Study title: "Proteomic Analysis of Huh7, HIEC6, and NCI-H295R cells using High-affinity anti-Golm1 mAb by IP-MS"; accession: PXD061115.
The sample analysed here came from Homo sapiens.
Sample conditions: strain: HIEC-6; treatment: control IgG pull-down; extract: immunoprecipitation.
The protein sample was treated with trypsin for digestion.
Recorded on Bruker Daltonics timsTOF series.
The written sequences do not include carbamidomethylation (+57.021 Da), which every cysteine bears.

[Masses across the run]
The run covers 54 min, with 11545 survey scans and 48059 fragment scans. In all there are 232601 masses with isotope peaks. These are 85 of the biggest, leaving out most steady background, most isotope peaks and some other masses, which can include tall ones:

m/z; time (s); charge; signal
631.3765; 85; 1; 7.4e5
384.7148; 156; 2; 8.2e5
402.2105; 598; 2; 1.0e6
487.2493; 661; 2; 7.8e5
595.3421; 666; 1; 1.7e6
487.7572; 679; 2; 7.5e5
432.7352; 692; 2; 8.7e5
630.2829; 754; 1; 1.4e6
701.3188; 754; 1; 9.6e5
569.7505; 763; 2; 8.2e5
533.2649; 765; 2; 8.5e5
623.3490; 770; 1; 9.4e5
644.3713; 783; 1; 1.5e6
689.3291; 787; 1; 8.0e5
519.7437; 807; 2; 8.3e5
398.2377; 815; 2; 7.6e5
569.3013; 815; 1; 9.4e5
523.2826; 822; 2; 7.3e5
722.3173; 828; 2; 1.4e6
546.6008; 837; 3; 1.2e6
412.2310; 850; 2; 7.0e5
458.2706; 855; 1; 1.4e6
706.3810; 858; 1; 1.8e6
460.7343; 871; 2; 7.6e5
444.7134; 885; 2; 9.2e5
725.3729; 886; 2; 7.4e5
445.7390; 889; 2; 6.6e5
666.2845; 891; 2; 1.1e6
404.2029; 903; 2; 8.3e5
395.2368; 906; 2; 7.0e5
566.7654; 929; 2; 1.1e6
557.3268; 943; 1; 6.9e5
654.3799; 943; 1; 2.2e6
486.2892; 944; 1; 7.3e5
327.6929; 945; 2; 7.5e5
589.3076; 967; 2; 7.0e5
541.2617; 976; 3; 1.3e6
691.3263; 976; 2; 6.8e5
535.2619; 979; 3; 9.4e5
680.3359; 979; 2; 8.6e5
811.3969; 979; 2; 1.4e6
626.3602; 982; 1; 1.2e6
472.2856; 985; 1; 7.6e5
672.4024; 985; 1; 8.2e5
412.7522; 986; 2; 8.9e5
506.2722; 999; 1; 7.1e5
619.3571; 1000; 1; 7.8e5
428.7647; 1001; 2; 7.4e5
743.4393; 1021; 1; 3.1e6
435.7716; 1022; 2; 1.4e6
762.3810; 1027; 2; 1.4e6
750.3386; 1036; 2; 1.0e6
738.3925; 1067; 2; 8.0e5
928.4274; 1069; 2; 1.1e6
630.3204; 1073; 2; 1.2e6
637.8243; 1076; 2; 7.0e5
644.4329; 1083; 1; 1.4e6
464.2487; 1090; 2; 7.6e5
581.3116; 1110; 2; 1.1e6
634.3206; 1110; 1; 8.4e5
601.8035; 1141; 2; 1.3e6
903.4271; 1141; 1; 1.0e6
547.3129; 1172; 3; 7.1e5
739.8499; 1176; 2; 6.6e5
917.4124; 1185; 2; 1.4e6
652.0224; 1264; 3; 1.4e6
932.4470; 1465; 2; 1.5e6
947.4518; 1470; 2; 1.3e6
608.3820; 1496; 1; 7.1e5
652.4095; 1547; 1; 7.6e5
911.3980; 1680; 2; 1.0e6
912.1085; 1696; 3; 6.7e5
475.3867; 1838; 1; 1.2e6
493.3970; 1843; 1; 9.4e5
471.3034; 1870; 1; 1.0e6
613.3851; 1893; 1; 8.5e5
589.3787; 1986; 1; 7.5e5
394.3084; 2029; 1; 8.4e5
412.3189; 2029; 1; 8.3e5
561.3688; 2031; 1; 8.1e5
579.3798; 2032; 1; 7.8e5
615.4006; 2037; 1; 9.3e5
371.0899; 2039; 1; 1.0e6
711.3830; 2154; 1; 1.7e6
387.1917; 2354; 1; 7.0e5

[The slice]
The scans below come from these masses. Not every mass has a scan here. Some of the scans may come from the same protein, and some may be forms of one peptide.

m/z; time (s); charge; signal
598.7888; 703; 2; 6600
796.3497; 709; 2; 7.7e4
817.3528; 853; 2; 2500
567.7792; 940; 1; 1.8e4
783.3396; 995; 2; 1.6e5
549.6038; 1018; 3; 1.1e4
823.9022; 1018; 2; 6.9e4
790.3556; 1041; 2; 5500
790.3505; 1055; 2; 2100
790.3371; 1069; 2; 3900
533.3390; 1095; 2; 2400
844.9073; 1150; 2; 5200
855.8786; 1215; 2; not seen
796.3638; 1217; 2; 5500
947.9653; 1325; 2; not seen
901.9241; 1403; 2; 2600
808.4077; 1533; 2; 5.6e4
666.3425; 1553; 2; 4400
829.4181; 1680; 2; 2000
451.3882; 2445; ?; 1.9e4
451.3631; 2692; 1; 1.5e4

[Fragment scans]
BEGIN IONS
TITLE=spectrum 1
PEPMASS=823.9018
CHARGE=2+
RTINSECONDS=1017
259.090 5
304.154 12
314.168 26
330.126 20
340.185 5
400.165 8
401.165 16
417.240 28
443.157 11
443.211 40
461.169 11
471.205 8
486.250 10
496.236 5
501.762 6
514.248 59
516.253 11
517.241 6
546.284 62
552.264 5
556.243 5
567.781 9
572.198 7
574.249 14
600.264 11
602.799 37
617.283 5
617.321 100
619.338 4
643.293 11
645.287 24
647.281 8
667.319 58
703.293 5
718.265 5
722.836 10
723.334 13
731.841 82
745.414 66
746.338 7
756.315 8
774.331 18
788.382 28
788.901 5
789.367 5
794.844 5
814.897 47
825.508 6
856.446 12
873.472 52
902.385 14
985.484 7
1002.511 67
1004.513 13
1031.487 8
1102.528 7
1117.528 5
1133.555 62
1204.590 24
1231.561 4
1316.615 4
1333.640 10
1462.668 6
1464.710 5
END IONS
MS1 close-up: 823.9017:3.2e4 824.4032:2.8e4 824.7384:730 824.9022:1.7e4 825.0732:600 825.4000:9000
Assignments: y3 +LER 417.240; y4 +E 546.284; y5 +A 617.321; y6 +K 745.414; y7 +Q 873.472; y8 +E 1002.511; y8^2+ 501.762; y9 +M 1133.555; y10 +A 1204.590; y10^2+ 602.799; y11 +E 1333.640; y11^2+ 667.319; y12 +E 1462.668; y12^2+ 731.841; y13^2+ +L 788.382; b3 +ALE 314.168; b4 +E 443.211; b5 +A 514.248; b6 +M 645.287; b7 +E 774.331; b8 +Q 902.385; y7-17 856.446; y8-17 985.484; y11-17 1316.615; y12-18^2+ 722.836; y12-17^2+ 723.334; b5-18 496.236; b7-18 756.315; a5 486.250; a7 746.338; precursor-18^2+ 814.897; EE internal 259.090; EEA internal 330.126; EEAM internal 461.169; MEQK internal 517.241
Best hit: ALEEAMEQKAELER - 0.99

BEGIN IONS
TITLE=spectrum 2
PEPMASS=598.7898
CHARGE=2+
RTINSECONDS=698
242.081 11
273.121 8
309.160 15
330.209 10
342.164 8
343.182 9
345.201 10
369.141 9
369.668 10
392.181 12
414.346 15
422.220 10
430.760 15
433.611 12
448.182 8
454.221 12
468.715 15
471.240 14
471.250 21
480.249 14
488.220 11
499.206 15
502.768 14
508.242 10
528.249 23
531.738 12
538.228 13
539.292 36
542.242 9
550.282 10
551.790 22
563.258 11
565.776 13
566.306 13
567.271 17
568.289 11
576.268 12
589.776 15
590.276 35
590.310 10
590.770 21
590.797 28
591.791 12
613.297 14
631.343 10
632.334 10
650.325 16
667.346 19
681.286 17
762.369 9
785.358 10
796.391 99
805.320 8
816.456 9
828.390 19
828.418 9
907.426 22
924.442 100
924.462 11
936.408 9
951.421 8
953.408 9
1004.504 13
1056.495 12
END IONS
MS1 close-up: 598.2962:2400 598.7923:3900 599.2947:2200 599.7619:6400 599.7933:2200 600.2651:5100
Assignments: y5 539.292; y6 +Q 667.346; y7 +E 796.391; y8 +Q 924.462; b8 953.408; y6-17 650.325; y8-17 907.426; y8-17^2+ 454.221; precursor-18^2+ 589.776; precursor-17^2+ 590.276
Best hit: [Delta:H(2)C(2)]-VM[Oxidation]QEQGTHPK - 0.80

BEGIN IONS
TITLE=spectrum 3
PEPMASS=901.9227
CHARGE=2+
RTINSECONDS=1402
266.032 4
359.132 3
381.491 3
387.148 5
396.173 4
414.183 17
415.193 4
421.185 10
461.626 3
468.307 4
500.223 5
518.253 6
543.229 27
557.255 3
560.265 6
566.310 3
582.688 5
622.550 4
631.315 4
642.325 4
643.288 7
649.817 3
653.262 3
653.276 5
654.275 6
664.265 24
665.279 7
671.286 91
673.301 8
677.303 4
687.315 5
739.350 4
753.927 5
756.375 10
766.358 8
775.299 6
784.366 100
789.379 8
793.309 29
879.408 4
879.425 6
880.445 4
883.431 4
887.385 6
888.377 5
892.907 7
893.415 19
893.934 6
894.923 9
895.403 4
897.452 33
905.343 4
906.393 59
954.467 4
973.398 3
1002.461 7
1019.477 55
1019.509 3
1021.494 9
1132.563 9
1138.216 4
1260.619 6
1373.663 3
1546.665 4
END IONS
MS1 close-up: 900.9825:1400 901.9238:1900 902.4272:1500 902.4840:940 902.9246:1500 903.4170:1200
Assignments: y3 +NCK 421.185; y5 +DQ 664.265; y6 +E 793.309; y7 +L 906.393; y8 +I 1019.477; y9 +I 1132.563; y10 +Q 1260.619; b3 +[Acetyl]-LEE 414.183; b4 +E 543.229; b5 +Q 671.286; b6 +I 784.366; b7 +I 897.452; y6-18 775.299; y7-18 888.377; y8-17 1002.461; b3-18 396.173; b5-18 653.276; b6-18 766.358; a5 643.288; a6 756.375; precursor-18^2+ 892.907; precursor-17^2+ 893.415; EEQ internal 387.148
Best hit: [Acetyl]-LEEEQIILEDQNCK - 0.90

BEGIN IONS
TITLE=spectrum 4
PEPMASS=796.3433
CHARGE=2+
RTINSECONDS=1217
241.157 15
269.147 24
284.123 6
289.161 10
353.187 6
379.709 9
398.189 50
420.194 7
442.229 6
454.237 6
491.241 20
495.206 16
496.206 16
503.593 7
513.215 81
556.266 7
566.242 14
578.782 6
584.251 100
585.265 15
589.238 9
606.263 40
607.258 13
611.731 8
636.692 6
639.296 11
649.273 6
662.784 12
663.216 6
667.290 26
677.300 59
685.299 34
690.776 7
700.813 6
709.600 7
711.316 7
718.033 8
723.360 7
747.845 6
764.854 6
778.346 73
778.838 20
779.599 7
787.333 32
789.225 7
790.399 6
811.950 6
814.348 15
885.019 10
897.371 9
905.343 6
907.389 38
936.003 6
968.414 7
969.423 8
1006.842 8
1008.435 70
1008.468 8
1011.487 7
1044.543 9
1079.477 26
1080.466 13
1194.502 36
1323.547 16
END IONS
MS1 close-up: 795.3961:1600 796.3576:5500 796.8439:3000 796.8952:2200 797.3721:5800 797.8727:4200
Assignments: y2 +NR 289.161; y3 +M 420.194; y4 +A 491.241; y5 +D 606.263; y6 +A 677.300; y7 +T 778.346; y8 +E 907.389; y9 +T 1008.435; y10 +A 1079.477; y11 +D 1194.502; y12 +E 1323.547; b2 +[Delta:H(2)C(2)]-EL 269.147; b3 +E 398.189; b4 +D 513.215; b5 +A 584.251; b6 +T 685.299; b7 +E 814.348; y5-17 589.238; y9-17^2+ 496.206; b4-18 495.206; b5-18 566.242; b6-18 667.290; b8-18 897.371; b9-18 968.414; a2 241.157; precursor-18^2+ 787.333; b9-18 M+1 969.423
Best hit: [Delta:H(2)C(2)]-ELEDATETADAMNR - 0.90

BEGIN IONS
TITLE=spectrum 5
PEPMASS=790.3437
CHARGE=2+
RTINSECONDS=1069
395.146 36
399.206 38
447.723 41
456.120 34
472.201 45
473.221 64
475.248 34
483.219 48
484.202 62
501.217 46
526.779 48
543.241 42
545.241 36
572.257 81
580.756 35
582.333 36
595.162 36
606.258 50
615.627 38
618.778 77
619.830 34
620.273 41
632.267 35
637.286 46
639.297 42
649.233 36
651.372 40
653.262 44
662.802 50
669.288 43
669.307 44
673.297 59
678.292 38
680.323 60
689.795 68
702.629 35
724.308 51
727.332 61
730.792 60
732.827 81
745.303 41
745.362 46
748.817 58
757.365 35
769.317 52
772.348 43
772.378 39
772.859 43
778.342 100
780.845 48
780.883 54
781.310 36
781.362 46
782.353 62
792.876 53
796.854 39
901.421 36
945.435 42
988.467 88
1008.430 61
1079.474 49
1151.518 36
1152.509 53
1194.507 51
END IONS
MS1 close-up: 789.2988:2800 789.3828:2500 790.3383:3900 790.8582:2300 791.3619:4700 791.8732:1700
Assignments: y5 606.258; y7 +TA 778.342; y9 +TE 1008.430; y10 +A 1079.474; y11 +D 1194.507; y12^2+ +E[Methyl] 669.288; b4 501.217; b5 +A 572.257; b6 +T 673.297; a4 473.221
Best hit: ELE[Methyl]DATETADAMNR - 0.20; alternatively E[Methyl]LEDATETADAMNR - 0.20

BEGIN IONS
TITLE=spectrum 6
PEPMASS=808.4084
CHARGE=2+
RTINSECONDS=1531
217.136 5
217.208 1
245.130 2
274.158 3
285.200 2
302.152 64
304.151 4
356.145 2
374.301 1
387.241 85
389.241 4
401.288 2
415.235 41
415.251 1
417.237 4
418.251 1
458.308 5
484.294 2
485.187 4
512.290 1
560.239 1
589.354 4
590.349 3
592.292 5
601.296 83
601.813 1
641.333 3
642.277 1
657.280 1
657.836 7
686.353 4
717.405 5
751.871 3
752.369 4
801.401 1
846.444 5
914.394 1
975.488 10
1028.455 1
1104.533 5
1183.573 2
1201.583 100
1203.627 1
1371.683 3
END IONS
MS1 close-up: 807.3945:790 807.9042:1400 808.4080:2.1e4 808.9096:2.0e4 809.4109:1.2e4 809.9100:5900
Assignments: y3 +LLR 401.288; y4 +G 458.308; y5 +M 589.354; y6 +Q 717.405; y7 +E 846.444; y8 +E 975.488; y9 +E 1104.533; y10 +P 1201.583; y10^2+ 601.296; y11^2+ +I 657.836; y12 +G 1371.683; y12^2+ 686.353; y13^2+ +M 751.871; b2 +IM 245.130; b3 +G 302.152; b4 +I 415.235; b5 +P 512.290; b6 +E 641.333; y10-18 1183.573; y10-18^2+ 592.292; b7-18 752.369; a2 217.136; a3 274.158; a4 387.241; a5 484.294; PEE internal 356.145; PEEE internal 485.187
Best hit: IMGIPEEEQMGLLR - 0.99

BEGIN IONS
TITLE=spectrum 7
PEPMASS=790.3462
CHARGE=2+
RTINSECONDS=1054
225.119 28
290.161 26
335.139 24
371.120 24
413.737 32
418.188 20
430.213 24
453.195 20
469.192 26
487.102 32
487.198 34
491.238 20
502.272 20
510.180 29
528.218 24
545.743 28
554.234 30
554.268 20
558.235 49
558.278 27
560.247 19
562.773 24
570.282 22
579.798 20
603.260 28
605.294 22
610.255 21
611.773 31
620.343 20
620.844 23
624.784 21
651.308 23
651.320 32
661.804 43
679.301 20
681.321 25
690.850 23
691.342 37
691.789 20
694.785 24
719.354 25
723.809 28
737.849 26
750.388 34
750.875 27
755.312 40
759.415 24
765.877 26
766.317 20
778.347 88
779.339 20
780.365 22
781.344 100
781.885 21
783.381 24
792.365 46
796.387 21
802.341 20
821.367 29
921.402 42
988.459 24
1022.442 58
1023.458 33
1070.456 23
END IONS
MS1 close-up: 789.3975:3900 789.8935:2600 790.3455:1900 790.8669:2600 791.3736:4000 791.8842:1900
Assignments: y4 491.238; y7 +TAD 778.347; y8 +E[Methyl] 921.402; y9 +T 1022.442; b4 487.198; b5 +A 558.235; b7 +TE[Methyl] 802.341; b2-18 225.119; b4-18 469.192; precursor-18^2+ 781.344
Best hit: ELEDATE[Methyl]TADAMNR - 0.35

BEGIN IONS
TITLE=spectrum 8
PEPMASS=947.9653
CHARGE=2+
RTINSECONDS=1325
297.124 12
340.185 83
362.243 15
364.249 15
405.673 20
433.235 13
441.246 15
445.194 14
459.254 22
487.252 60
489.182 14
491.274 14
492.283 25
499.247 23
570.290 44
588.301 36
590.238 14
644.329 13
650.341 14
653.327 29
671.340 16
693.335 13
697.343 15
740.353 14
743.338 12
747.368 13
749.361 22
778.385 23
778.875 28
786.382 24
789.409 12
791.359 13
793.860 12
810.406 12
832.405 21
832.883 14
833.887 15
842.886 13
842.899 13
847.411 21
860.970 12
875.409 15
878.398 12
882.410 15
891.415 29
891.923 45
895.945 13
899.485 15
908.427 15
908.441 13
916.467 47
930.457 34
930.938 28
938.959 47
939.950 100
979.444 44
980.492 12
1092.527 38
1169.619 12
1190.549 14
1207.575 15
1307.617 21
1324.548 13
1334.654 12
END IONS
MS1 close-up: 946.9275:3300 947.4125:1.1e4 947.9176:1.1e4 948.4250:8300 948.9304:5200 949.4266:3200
Assignments: y3 +KSK 362.243; y4 +E 491.274; y6 +EE 749.361; y7 +E 878.398; y8 +T 979.444; y9 +L 1092.527; y11 +TN 1307.617; y13^2+ +FT 778.385; y14^2+ +E 842.899; b3 +[Delta:H(2)C(2)]-IAE 340.185; b4 +F 487.252; b5 +T 588.301; b8 +TNL 916.467; y14-18^2+ 833.887; b5-18 570.290; b6-18 671.340; b7-17 786.382; a4 459.254; precursor-18^2+ 938.959; TEEE internal 489.182
Best hit: [Delta:H(2)C(2)]-IAEFTTNLTEEEEKSK - 0.85

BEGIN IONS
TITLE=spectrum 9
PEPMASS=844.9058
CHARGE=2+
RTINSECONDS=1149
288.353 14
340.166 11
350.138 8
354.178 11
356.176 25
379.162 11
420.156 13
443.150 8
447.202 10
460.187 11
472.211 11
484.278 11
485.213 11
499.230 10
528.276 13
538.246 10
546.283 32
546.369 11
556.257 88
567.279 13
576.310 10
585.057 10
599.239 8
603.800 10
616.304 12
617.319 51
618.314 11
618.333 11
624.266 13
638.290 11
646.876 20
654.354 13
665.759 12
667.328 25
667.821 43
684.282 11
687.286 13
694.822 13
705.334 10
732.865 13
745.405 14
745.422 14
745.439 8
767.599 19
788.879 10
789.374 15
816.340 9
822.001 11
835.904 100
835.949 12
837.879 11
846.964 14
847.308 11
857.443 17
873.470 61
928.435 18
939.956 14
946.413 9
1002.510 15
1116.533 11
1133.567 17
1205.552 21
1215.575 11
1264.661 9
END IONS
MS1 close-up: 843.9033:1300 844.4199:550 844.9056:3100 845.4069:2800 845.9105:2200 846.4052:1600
Relative to scan 1, this peptide measures about 42.01 Da heavier. The peaks in common include that scan's y4, y5, y6, y7, y8, y9 and y11^2+. Moved by the same mass: scan 1's b3 to 356.176, b4 to 485.213, b5 to 556.257, b6 to 687.286, b7 to 816.340.
Assignments: y4 546.283; y5 +A 617.319; y6 +K 745.422; y7 +Q 873.470; y8 +E 1002.510; y9 +M 1133.567; y9^2+ 567.279; y11^2+ +EA 667.328; b3 +[Acetyl]-ALE 356.176; b4 +E 485.213; b5 +A 556.257; b6 +M 687.286; b7 +E 816.340; y4-18 528.276; y9-17 1116.533; b5-18 538.246; precursor-18^2+ 835.904
Best hit: [Acetyl]-ALEEAMEQKAELER - 0.85

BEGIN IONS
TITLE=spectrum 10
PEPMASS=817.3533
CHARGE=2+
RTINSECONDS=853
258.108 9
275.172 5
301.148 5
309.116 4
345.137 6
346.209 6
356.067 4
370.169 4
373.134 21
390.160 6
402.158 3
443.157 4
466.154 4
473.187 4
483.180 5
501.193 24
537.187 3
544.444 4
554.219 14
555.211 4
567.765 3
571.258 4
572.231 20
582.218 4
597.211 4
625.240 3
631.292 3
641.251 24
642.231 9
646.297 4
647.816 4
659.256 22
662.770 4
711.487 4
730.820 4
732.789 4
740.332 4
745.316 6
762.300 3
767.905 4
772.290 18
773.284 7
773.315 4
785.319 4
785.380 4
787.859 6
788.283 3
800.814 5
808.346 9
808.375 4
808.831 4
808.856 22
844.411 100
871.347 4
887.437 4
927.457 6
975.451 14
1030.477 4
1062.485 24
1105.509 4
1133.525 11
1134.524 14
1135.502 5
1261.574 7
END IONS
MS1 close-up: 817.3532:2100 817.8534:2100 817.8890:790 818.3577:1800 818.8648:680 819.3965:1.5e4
Assignments: y2 +QK 275.172; y3 +A 346.209; y8 844.411; y9 +M 975.451; y10 +S 1062.485; y11 +A 1133.525; y12 +Q 1261.574; y12^2+ 631.292; b2 +[Acetyl]-NT 258.108; b3 +D 373.134; b4 +Q 501.193; b5 +A 572.231; b6 +S 659.256; y14-17^2+ 730.820; b4-18 483.180; b5-18 554.219; b5-17 555.211; b6-18 641.251; b6-17 642.231; b7-18 772.290; b7-17 773.284; a3 345.137; precursor-18^2+ 808.346; precursor-17^2+ 808.856; DQAS internal 402.158; y11 M+1 1134.524
Best hit: [Acetyl]-NTDQASMPDNTAAQK - 0.80

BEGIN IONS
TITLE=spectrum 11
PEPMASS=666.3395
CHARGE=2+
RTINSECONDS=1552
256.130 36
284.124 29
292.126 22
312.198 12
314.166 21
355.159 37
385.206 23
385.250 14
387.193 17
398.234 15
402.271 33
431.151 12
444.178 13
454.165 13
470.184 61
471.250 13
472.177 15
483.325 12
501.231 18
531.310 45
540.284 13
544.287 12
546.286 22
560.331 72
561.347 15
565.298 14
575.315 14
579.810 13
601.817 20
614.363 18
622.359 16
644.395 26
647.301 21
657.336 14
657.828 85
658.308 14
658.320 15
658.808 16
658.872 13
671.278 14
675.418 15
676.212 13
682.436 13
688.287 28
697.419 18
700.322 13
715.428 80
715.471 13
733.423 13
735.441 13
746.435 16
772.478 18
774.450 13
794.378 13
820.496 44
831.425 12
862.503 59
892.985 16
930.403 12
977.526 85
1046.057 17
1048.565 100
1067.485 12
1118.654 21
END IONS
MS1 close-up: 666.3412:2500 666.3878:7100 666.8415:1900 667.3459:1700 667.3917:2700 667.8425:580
Assignments: y4 402.271; y5 +E 531.310; y6 +I 644.395; y7 +A 715.428; y8 +F 862.503; y9 +D 977.526; y10 +A 1048.565; b2 +[Delta:H(2)C(2)]-EQ 284.124; b3 +A 355.159; b4 +D 470.184; b6 +FA 688.287; b8 +IE 930.403; y4-17 385.250; y7-18 697.419; y11-18^2+ 579.810; b6-17 671.278; a2 256.130; precursor-18^2+ 657.336; precursor-17^2+ 657.828; AIEA internal 385.206
Best hit: [Delta:H(2)C(2)]-EQADFAIEALAK - 0.80; alternatively [Delta:H(2)C(2)]-EQADFALEALAK - 0.10

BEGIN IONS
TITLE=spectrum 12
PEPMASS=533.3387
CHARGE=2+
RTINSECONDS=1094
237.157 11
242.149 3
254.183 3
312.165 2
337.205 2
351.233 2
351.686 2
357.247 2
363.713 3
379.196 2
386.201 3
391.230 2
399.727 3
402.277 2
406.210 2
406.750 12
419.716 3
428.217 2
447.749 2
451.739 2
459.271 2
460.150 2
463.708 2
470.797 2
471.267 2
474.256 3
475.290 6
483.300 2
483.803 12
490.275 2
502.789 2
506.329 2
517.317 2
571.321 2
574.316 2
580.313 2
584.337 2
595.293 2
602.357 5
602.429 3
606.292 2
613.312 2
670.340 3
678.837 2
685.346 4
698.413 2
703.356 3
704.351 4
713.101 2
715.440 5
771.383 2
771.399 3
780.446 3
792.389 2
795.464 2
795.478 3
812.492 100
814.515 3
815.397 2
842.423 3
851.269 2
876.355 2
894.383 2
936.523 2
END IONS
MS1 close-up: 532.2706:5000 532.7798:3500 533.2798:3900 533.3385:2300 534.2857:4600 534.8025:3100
Assignments: y5 602.357; y6 +L 715.440; y7 +P 812.492; y7^2+ 406.750; y8^2+ +K 470.797; b2 +[Delta:H(2)C(2)]-VK 254.183; b3 +P 351.233; y4-18 471.267; y6-17 698.413; y7-17 795.464; b2-17 237.157; LQ internal 242.149
Best hit: [Delta:H(2)C(2)]-VKPLLQVSR - 0.65

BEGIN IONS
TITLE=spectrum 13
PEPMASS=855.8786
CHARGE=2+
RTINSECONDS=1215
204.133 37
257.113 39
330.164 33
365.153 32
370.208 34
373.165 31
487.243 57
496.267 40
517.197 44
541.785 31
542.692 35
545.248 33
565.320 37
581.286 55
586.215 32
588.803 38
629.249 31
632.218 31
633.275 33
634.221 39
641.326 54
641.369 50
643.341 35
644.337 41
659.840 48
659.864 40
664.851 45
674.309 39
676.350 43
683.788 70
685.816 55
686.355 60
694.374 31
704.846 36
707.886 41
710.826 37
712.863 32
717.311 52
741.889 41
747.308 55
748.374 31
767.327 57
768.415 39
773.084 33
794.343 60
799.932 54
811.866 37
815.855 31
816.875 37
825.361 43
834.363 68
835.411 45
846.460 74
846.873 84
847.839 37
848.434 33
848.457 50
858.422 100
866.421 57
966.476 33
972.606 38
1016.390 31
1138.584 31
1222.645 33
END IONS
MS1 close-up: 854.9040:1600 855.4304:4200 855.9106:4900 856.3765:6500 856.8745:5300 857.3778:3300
Assignments: y2 +GK 204.133; y7 748.374; y8 +S 835.411; b2 +[Delta:H(2)C(2)]-TE 257.113; b4 +ME 517.197; b5 +D 632.218; y6-18 643.341; y6-17 644.337; precursor-18^2+ 846.873
Best hit: [Delta:H(2)C(2)]-TEMEDLMSSKDDVGK - 0.40

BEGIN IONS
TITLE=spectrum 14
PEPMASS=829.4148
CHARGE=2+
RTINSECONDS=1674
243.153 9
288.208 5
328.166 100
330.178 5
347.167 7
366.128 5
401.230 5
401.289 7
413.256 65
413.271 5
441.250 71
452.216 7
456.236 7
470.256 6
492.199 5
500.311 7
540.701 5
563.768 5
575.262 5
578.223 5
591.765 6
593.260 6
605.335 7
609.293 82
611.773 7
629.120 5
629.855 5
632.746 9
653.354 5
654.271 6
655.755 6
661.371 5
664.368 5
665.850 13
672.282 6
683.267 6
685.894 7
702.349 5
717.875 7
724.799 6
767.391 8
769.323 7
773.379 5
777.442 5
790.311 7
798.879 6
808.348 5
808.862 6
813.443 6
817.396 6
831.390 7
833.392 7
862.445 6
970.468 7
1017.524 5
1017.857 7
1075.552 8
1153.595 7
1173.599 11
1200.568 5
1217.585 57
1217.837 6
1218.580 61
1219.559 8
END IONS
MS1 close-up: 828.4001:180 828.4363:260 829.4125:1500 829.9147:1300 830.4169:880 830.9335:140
Assignments: y2 +LR 288.208; y3 +L 401.289; y5 +M[Oxidation]G 605.335; y7 +EQ 862.445; y10 +PEE 1217.585; y10^2+ 609.293; y11^2+ +I 665.850; b3 +[Delta:H(2)C(2)]-IMG 328.166; b4 +I 441.250; y10-17 1200.568; a2 243.153; a4 413.256; y10 M+1 1218.580
Best hit: [Delta:H(2)C(2)]-IMGIPEEEQM[Oxidation]GLLR - 0.40

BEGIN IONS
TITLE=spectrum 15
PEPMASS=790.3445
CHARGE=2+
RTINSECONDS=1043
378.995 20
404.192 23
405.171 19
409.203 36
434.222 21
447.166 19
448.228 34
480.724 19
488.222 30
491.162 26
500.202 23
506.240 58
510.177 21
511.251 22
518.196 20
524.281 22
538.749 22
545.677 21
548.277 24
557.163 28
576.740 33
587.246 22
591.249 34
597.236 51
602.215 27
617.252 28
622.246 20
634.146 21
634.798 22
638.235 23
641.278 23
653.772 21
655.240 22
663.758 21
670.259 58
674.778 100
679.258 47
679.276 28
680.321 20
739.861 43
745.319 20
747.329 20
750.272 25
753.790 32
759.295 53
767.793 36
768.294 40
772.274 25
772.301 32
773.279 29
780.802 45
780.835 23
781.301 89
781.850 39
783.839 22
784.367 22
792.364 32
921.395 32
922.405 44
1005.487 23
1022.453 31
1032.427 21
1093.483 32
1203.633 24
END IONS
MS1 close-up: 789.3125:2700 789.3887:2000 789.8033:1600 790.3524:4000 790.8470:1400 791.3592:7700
Assignments: y7 792.364; y8 +E 921.395; y9 +T 1022.453; y10 +A 1093.483; b6-18 641.278; precursor-17^2+ 781.850
Best hit: ELEDATETAD[Methyl]AMNR - 0.25; alternatively ELEDATETADAMNR[Methyl] - 0.10

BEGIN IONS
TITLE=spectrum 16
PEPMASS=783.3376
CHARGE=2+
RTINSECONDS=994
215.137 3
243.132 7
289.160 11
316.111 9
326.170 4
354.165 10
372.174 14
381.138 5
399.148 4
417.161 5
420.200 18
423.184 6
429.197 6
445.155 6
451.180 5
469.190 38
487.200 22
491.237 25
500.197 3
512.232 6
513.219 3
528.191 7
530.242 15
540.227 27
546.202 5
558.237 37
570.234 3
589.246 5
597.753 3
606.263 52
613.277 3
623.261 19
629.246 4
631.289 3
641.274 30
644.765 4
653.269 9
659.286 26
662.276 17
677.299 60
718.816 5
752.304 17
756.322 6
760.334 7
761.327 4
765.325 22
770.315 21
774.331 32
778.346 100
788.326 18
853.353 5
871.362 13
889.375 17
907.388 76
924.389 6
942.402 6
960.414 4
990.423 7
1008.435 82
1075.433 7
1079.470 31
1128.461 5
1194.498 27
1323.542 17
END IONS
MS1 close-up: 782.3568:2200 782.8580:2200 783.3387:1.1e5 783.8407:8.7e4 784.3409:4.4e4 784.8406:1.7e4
Relative to scan 4, the neutral mass is about 26.01 Da lighter. Recurring here: that scan's y5, y6, y7, y8, y9, y10, y11 and y12. Shifted by that mass: that scan's b2 to 243.132, b3 to 372.174, b4 to 487.200, b5 to 558.237, b6 to 659.286.
Assignments: y2 +NR 289.160; y3 +M 420.200; y4 +A 491.237; y5 +D 606.263; y6 +A 677.299; y7 +T 778.346; y8 +E 907.388; y9 +T 1008.435; y10 +A 1079.470; y11 +D 1194.498; y11^2+ 597.753; y12 +E 1323.542; y12^2+ 662.276; y13^2+ +L 718.816; b2 +EL 243.132; b3 +E 372.174; b4 +D 487.200; b5 +A 558.237; b6 +T 659.286; b7 +E 788.326; b8 +T 889.375; b9 +A 960.414; b10 +D 1075.433; y7-18 760.334; y7-17 761.327; y9-18 990.423; y12-18^2+ 653.269; b3-18 354.165; b4-18 469.190; b5-18 540.227; b6-18 641.274; b7-18 770.315; b8-18 871.362; b9-18 942.402; b11-18 1128.461; a2 215.137; a5 530.242; a6 631.289; precursor-18^2+ 774.331; EDA internal 316.111; EDAT internal 417.161; LEDA internal 429.197
Best hit: ELEDATETADAMNR - 0.99

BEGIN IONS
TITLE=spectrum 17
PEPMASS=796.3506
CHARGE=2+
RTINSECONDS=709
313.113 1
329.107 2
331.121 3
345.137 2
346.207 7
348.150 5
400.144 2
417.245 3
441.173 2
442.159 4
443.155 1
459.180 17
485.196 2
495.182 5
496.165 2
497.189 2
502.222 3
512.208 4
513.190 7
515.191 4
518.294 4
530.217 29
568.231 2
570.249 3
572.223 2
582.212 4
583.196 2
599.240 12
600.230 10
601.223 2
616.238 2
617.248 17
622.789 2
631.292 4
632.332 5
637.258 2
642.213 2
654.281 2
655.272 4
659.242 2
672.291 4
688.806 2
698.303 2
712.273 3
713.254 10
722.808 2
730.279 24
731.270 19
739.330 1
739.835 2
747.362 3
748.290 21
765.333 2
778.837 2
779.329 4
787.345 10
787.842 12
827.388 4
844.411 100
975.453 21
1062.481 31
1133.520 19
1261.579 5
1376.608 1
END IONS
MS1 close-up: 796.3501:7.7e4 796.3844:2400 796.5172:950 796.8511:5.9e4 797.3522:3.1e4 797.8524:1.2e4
Assignments: y3 +AQK 346.207; y4 +A 417.245; y5 +T 518.294; y6 +N 632.332; y7 +D 747.362; y8 +P 844.411; y9 +M 975.453; y10 +S 1062.481; y11 +A 1133.520; y12 +Q 1261.579; y12^2+ 631.292; y13 +D 1376.608; y13^2+ 688.806; y14^2+ +T 739.330; b3 +NTD 331.121; b4 +Q 459.180; b5 +A 530.217; b6 +S 617.248; b7 +M 748.290; y8-17 827.388; b3-18 313.113; b4-18 441.173; b4-17 442.159; b5-18 512.208; b5-17 513.190; b6-18 599.240; b6-17 600.230; b7-18 730.279; b7-17 731.270; a5 502.222; precursor-18^2+ 787.345; precursor-17^2+ 787.842; TDQ internal 345.137; PDNTAA internal 570.249; y14^2+ M+1 739.835
Best hit: NTDQASMPDNTAAQK - 0.99

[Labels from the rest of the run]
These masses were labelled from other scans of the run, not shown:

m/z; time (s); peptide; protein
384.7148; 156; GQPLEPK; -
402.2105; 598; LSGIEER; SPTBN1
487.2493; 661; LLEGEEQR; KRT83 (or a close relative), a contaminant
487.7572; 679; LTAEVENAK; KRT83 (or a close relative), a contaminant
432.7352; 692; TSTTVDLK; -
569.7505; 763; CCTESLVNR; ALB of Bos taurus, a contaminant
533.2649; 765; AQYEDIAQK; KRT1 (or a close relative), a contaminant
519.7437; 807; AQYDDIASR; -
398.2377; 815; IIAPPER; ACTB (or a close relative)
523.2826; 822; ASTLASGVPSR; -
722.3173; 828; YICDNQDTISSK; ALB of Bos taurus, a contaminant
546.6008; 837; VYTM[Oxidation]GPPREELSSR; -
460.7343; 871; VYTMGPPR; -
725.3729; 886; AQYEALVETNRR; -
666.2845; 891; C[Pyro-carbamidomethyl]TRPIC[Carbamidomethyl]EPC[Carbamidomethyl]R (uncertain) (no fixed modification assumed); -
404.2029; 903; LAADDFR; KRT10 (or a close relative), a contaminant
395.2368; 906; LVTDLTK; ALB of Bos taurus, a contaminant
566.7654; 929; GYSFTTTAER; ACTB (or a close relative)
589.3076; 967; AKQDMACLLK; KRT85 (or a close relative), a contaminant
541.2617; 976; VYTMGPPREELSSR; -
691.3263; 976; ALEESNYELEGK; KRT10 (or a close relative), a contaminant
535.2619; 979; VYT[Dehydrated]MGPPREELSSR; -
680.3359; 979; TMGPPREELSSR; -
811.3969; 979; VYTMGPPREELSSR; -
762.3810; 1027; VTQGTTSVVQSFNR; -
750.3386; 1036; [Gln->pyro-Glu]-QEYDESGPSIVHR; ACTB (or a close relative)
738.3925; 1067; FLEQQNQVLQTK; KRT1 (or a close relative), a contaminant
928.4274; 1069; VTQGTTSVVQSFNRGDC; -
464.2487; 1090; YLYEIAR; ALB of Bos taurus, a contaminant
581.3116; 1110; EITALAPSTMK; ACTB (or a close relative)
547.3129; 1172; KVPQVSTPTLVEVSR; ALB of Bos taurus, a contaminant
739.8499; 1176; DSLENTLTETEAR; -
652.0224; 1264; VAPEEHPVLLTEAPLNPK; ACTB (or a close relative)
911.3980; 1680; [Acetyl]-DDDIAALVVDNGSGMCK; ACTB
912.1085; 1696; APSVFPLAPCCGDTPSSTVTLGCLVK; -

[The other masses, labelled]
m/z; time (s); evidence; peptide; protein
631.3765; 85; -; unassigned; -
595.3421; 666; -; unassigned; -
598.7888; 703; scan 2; [Delta:H(2)C(2)]-VM[Oxidation]QEQGTHPK (uncertain); MYH9, if the peptide is right
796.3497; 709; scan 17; NTDQASMPDNTAAQK; MYH9 (or a close relative)
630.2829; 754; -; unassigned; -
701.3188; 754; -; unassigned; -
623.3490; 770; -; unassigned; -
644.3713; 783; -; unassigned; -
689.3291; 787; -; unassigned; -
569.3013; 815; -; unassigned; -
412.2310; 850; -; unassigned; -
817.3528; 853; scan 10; [Acetyl]-NTDQASMPDNTAAQK (uncertain); MYH9 (or a close relative), if the peptide is right
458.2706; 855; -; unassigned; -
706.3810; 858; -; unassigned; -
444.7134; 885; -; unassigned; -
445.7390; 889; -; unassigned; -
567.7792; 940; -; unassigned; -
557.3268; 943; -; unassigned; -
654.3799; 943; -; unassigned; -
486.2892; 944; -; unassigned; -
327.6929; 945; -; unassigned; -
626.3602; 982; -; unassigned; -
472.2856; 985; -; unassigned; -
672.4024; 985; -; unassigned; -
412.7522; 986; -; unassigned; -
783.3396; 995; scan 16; ELEDATETADAMNR; MYH9
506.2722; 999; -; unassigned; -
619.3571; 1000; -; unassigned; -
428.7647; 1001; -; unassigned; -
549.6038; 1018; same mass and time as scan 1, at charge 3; ALEEAMEQKAELER; MYH9
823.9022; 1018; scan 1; ALEEAMEQKAELER; MYH9
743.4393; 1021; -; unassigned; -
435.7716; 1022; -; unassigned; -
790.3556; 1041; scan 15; ELEDATETAD[Methyl]AMNR (only a guess); MYH9, if the peptide is right
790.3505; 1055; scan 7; ELEDATE[Methyl]TADAMNR (only a guess); MYH9, if the peptide is right
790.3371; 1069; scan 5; ELE[Methyl]DATETADAMNR (only a guess); MYH9, if the peptide is right
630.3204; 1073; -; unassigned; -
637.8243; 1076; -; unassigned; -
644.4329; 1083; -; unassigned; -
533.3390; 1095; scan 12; [Delta:H(2)C(2)]-VKPLLQVSR (uncertain); MYH9, if the peptide is right
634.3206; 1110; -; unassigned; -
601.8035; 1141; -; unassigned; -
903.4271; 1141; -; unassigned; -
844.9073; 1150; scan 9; [Acetyl]-ALEEAMEQKAELER; MYH9
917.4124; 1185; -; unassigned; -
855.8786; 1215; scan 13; [Delta:H(2)C(2)]-TEMEDLMSSKDDVGK (only a guess); MYH9, if the peptide is right
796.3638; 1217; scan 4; [Delta:H(2)C(2)]-ELEDATETADAMNR; MYH9
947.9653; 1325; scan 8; [Delta:H(2)C(2)]-IAEFTTNLTEEEEKSK; MYH9
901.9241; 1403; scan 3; [Acetyl]-LEEEQIILEDQNCK; MYH9
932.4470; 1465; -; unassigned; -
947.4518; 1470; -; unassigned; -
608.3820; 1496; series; probably a PEG-type polymer or detergent, one of a series 44.026 Da apart in neutral mass; -
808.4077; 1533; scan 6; IMGIPEEEQMGLLR; MYH9
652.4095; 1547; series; probably a PEG-type polymer or detergent, one of a series 44.026 Da apart in neutral mass; -
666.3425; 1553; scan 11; [Delta:H(2)C(2)]-EQADFAIEALAK (I or L uncertain); MYH9 (or a close relative)
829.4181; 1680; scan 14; [Delta:H(2)C(2)]-IMGIPEEEQM[Oxidation]GLLR (only a guess); MYH9, if the peptide is right
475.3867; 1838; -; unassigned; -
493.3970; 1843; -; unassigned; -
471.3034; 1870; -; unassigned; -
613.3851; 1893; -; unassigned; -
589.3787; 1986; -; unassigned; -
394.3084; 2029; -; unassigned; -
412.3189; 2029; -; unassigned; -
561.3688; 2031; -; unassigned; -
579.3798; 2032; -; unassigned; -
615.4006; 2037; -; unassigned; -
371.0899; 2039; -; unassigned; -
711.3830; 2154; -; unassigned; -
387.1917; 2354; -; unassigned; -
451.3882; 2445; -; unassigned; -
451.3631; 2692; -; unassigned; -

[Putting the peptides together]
- Scans 1, 3, 4, 6, 8, 9, 11, 16 and 17: 7 peptides of Myosin-9 (MYH9, P35579). These scans cover residues 328-341, 359-373, 408-419, 976-989, 1001-1016, 1484-1497 and 1899-1912 of its 1960 residues. 2 of the peptides could also come from a close relative. Scans 2, 5, 7, 10, 12, 13, 14 and 15 may belong here too.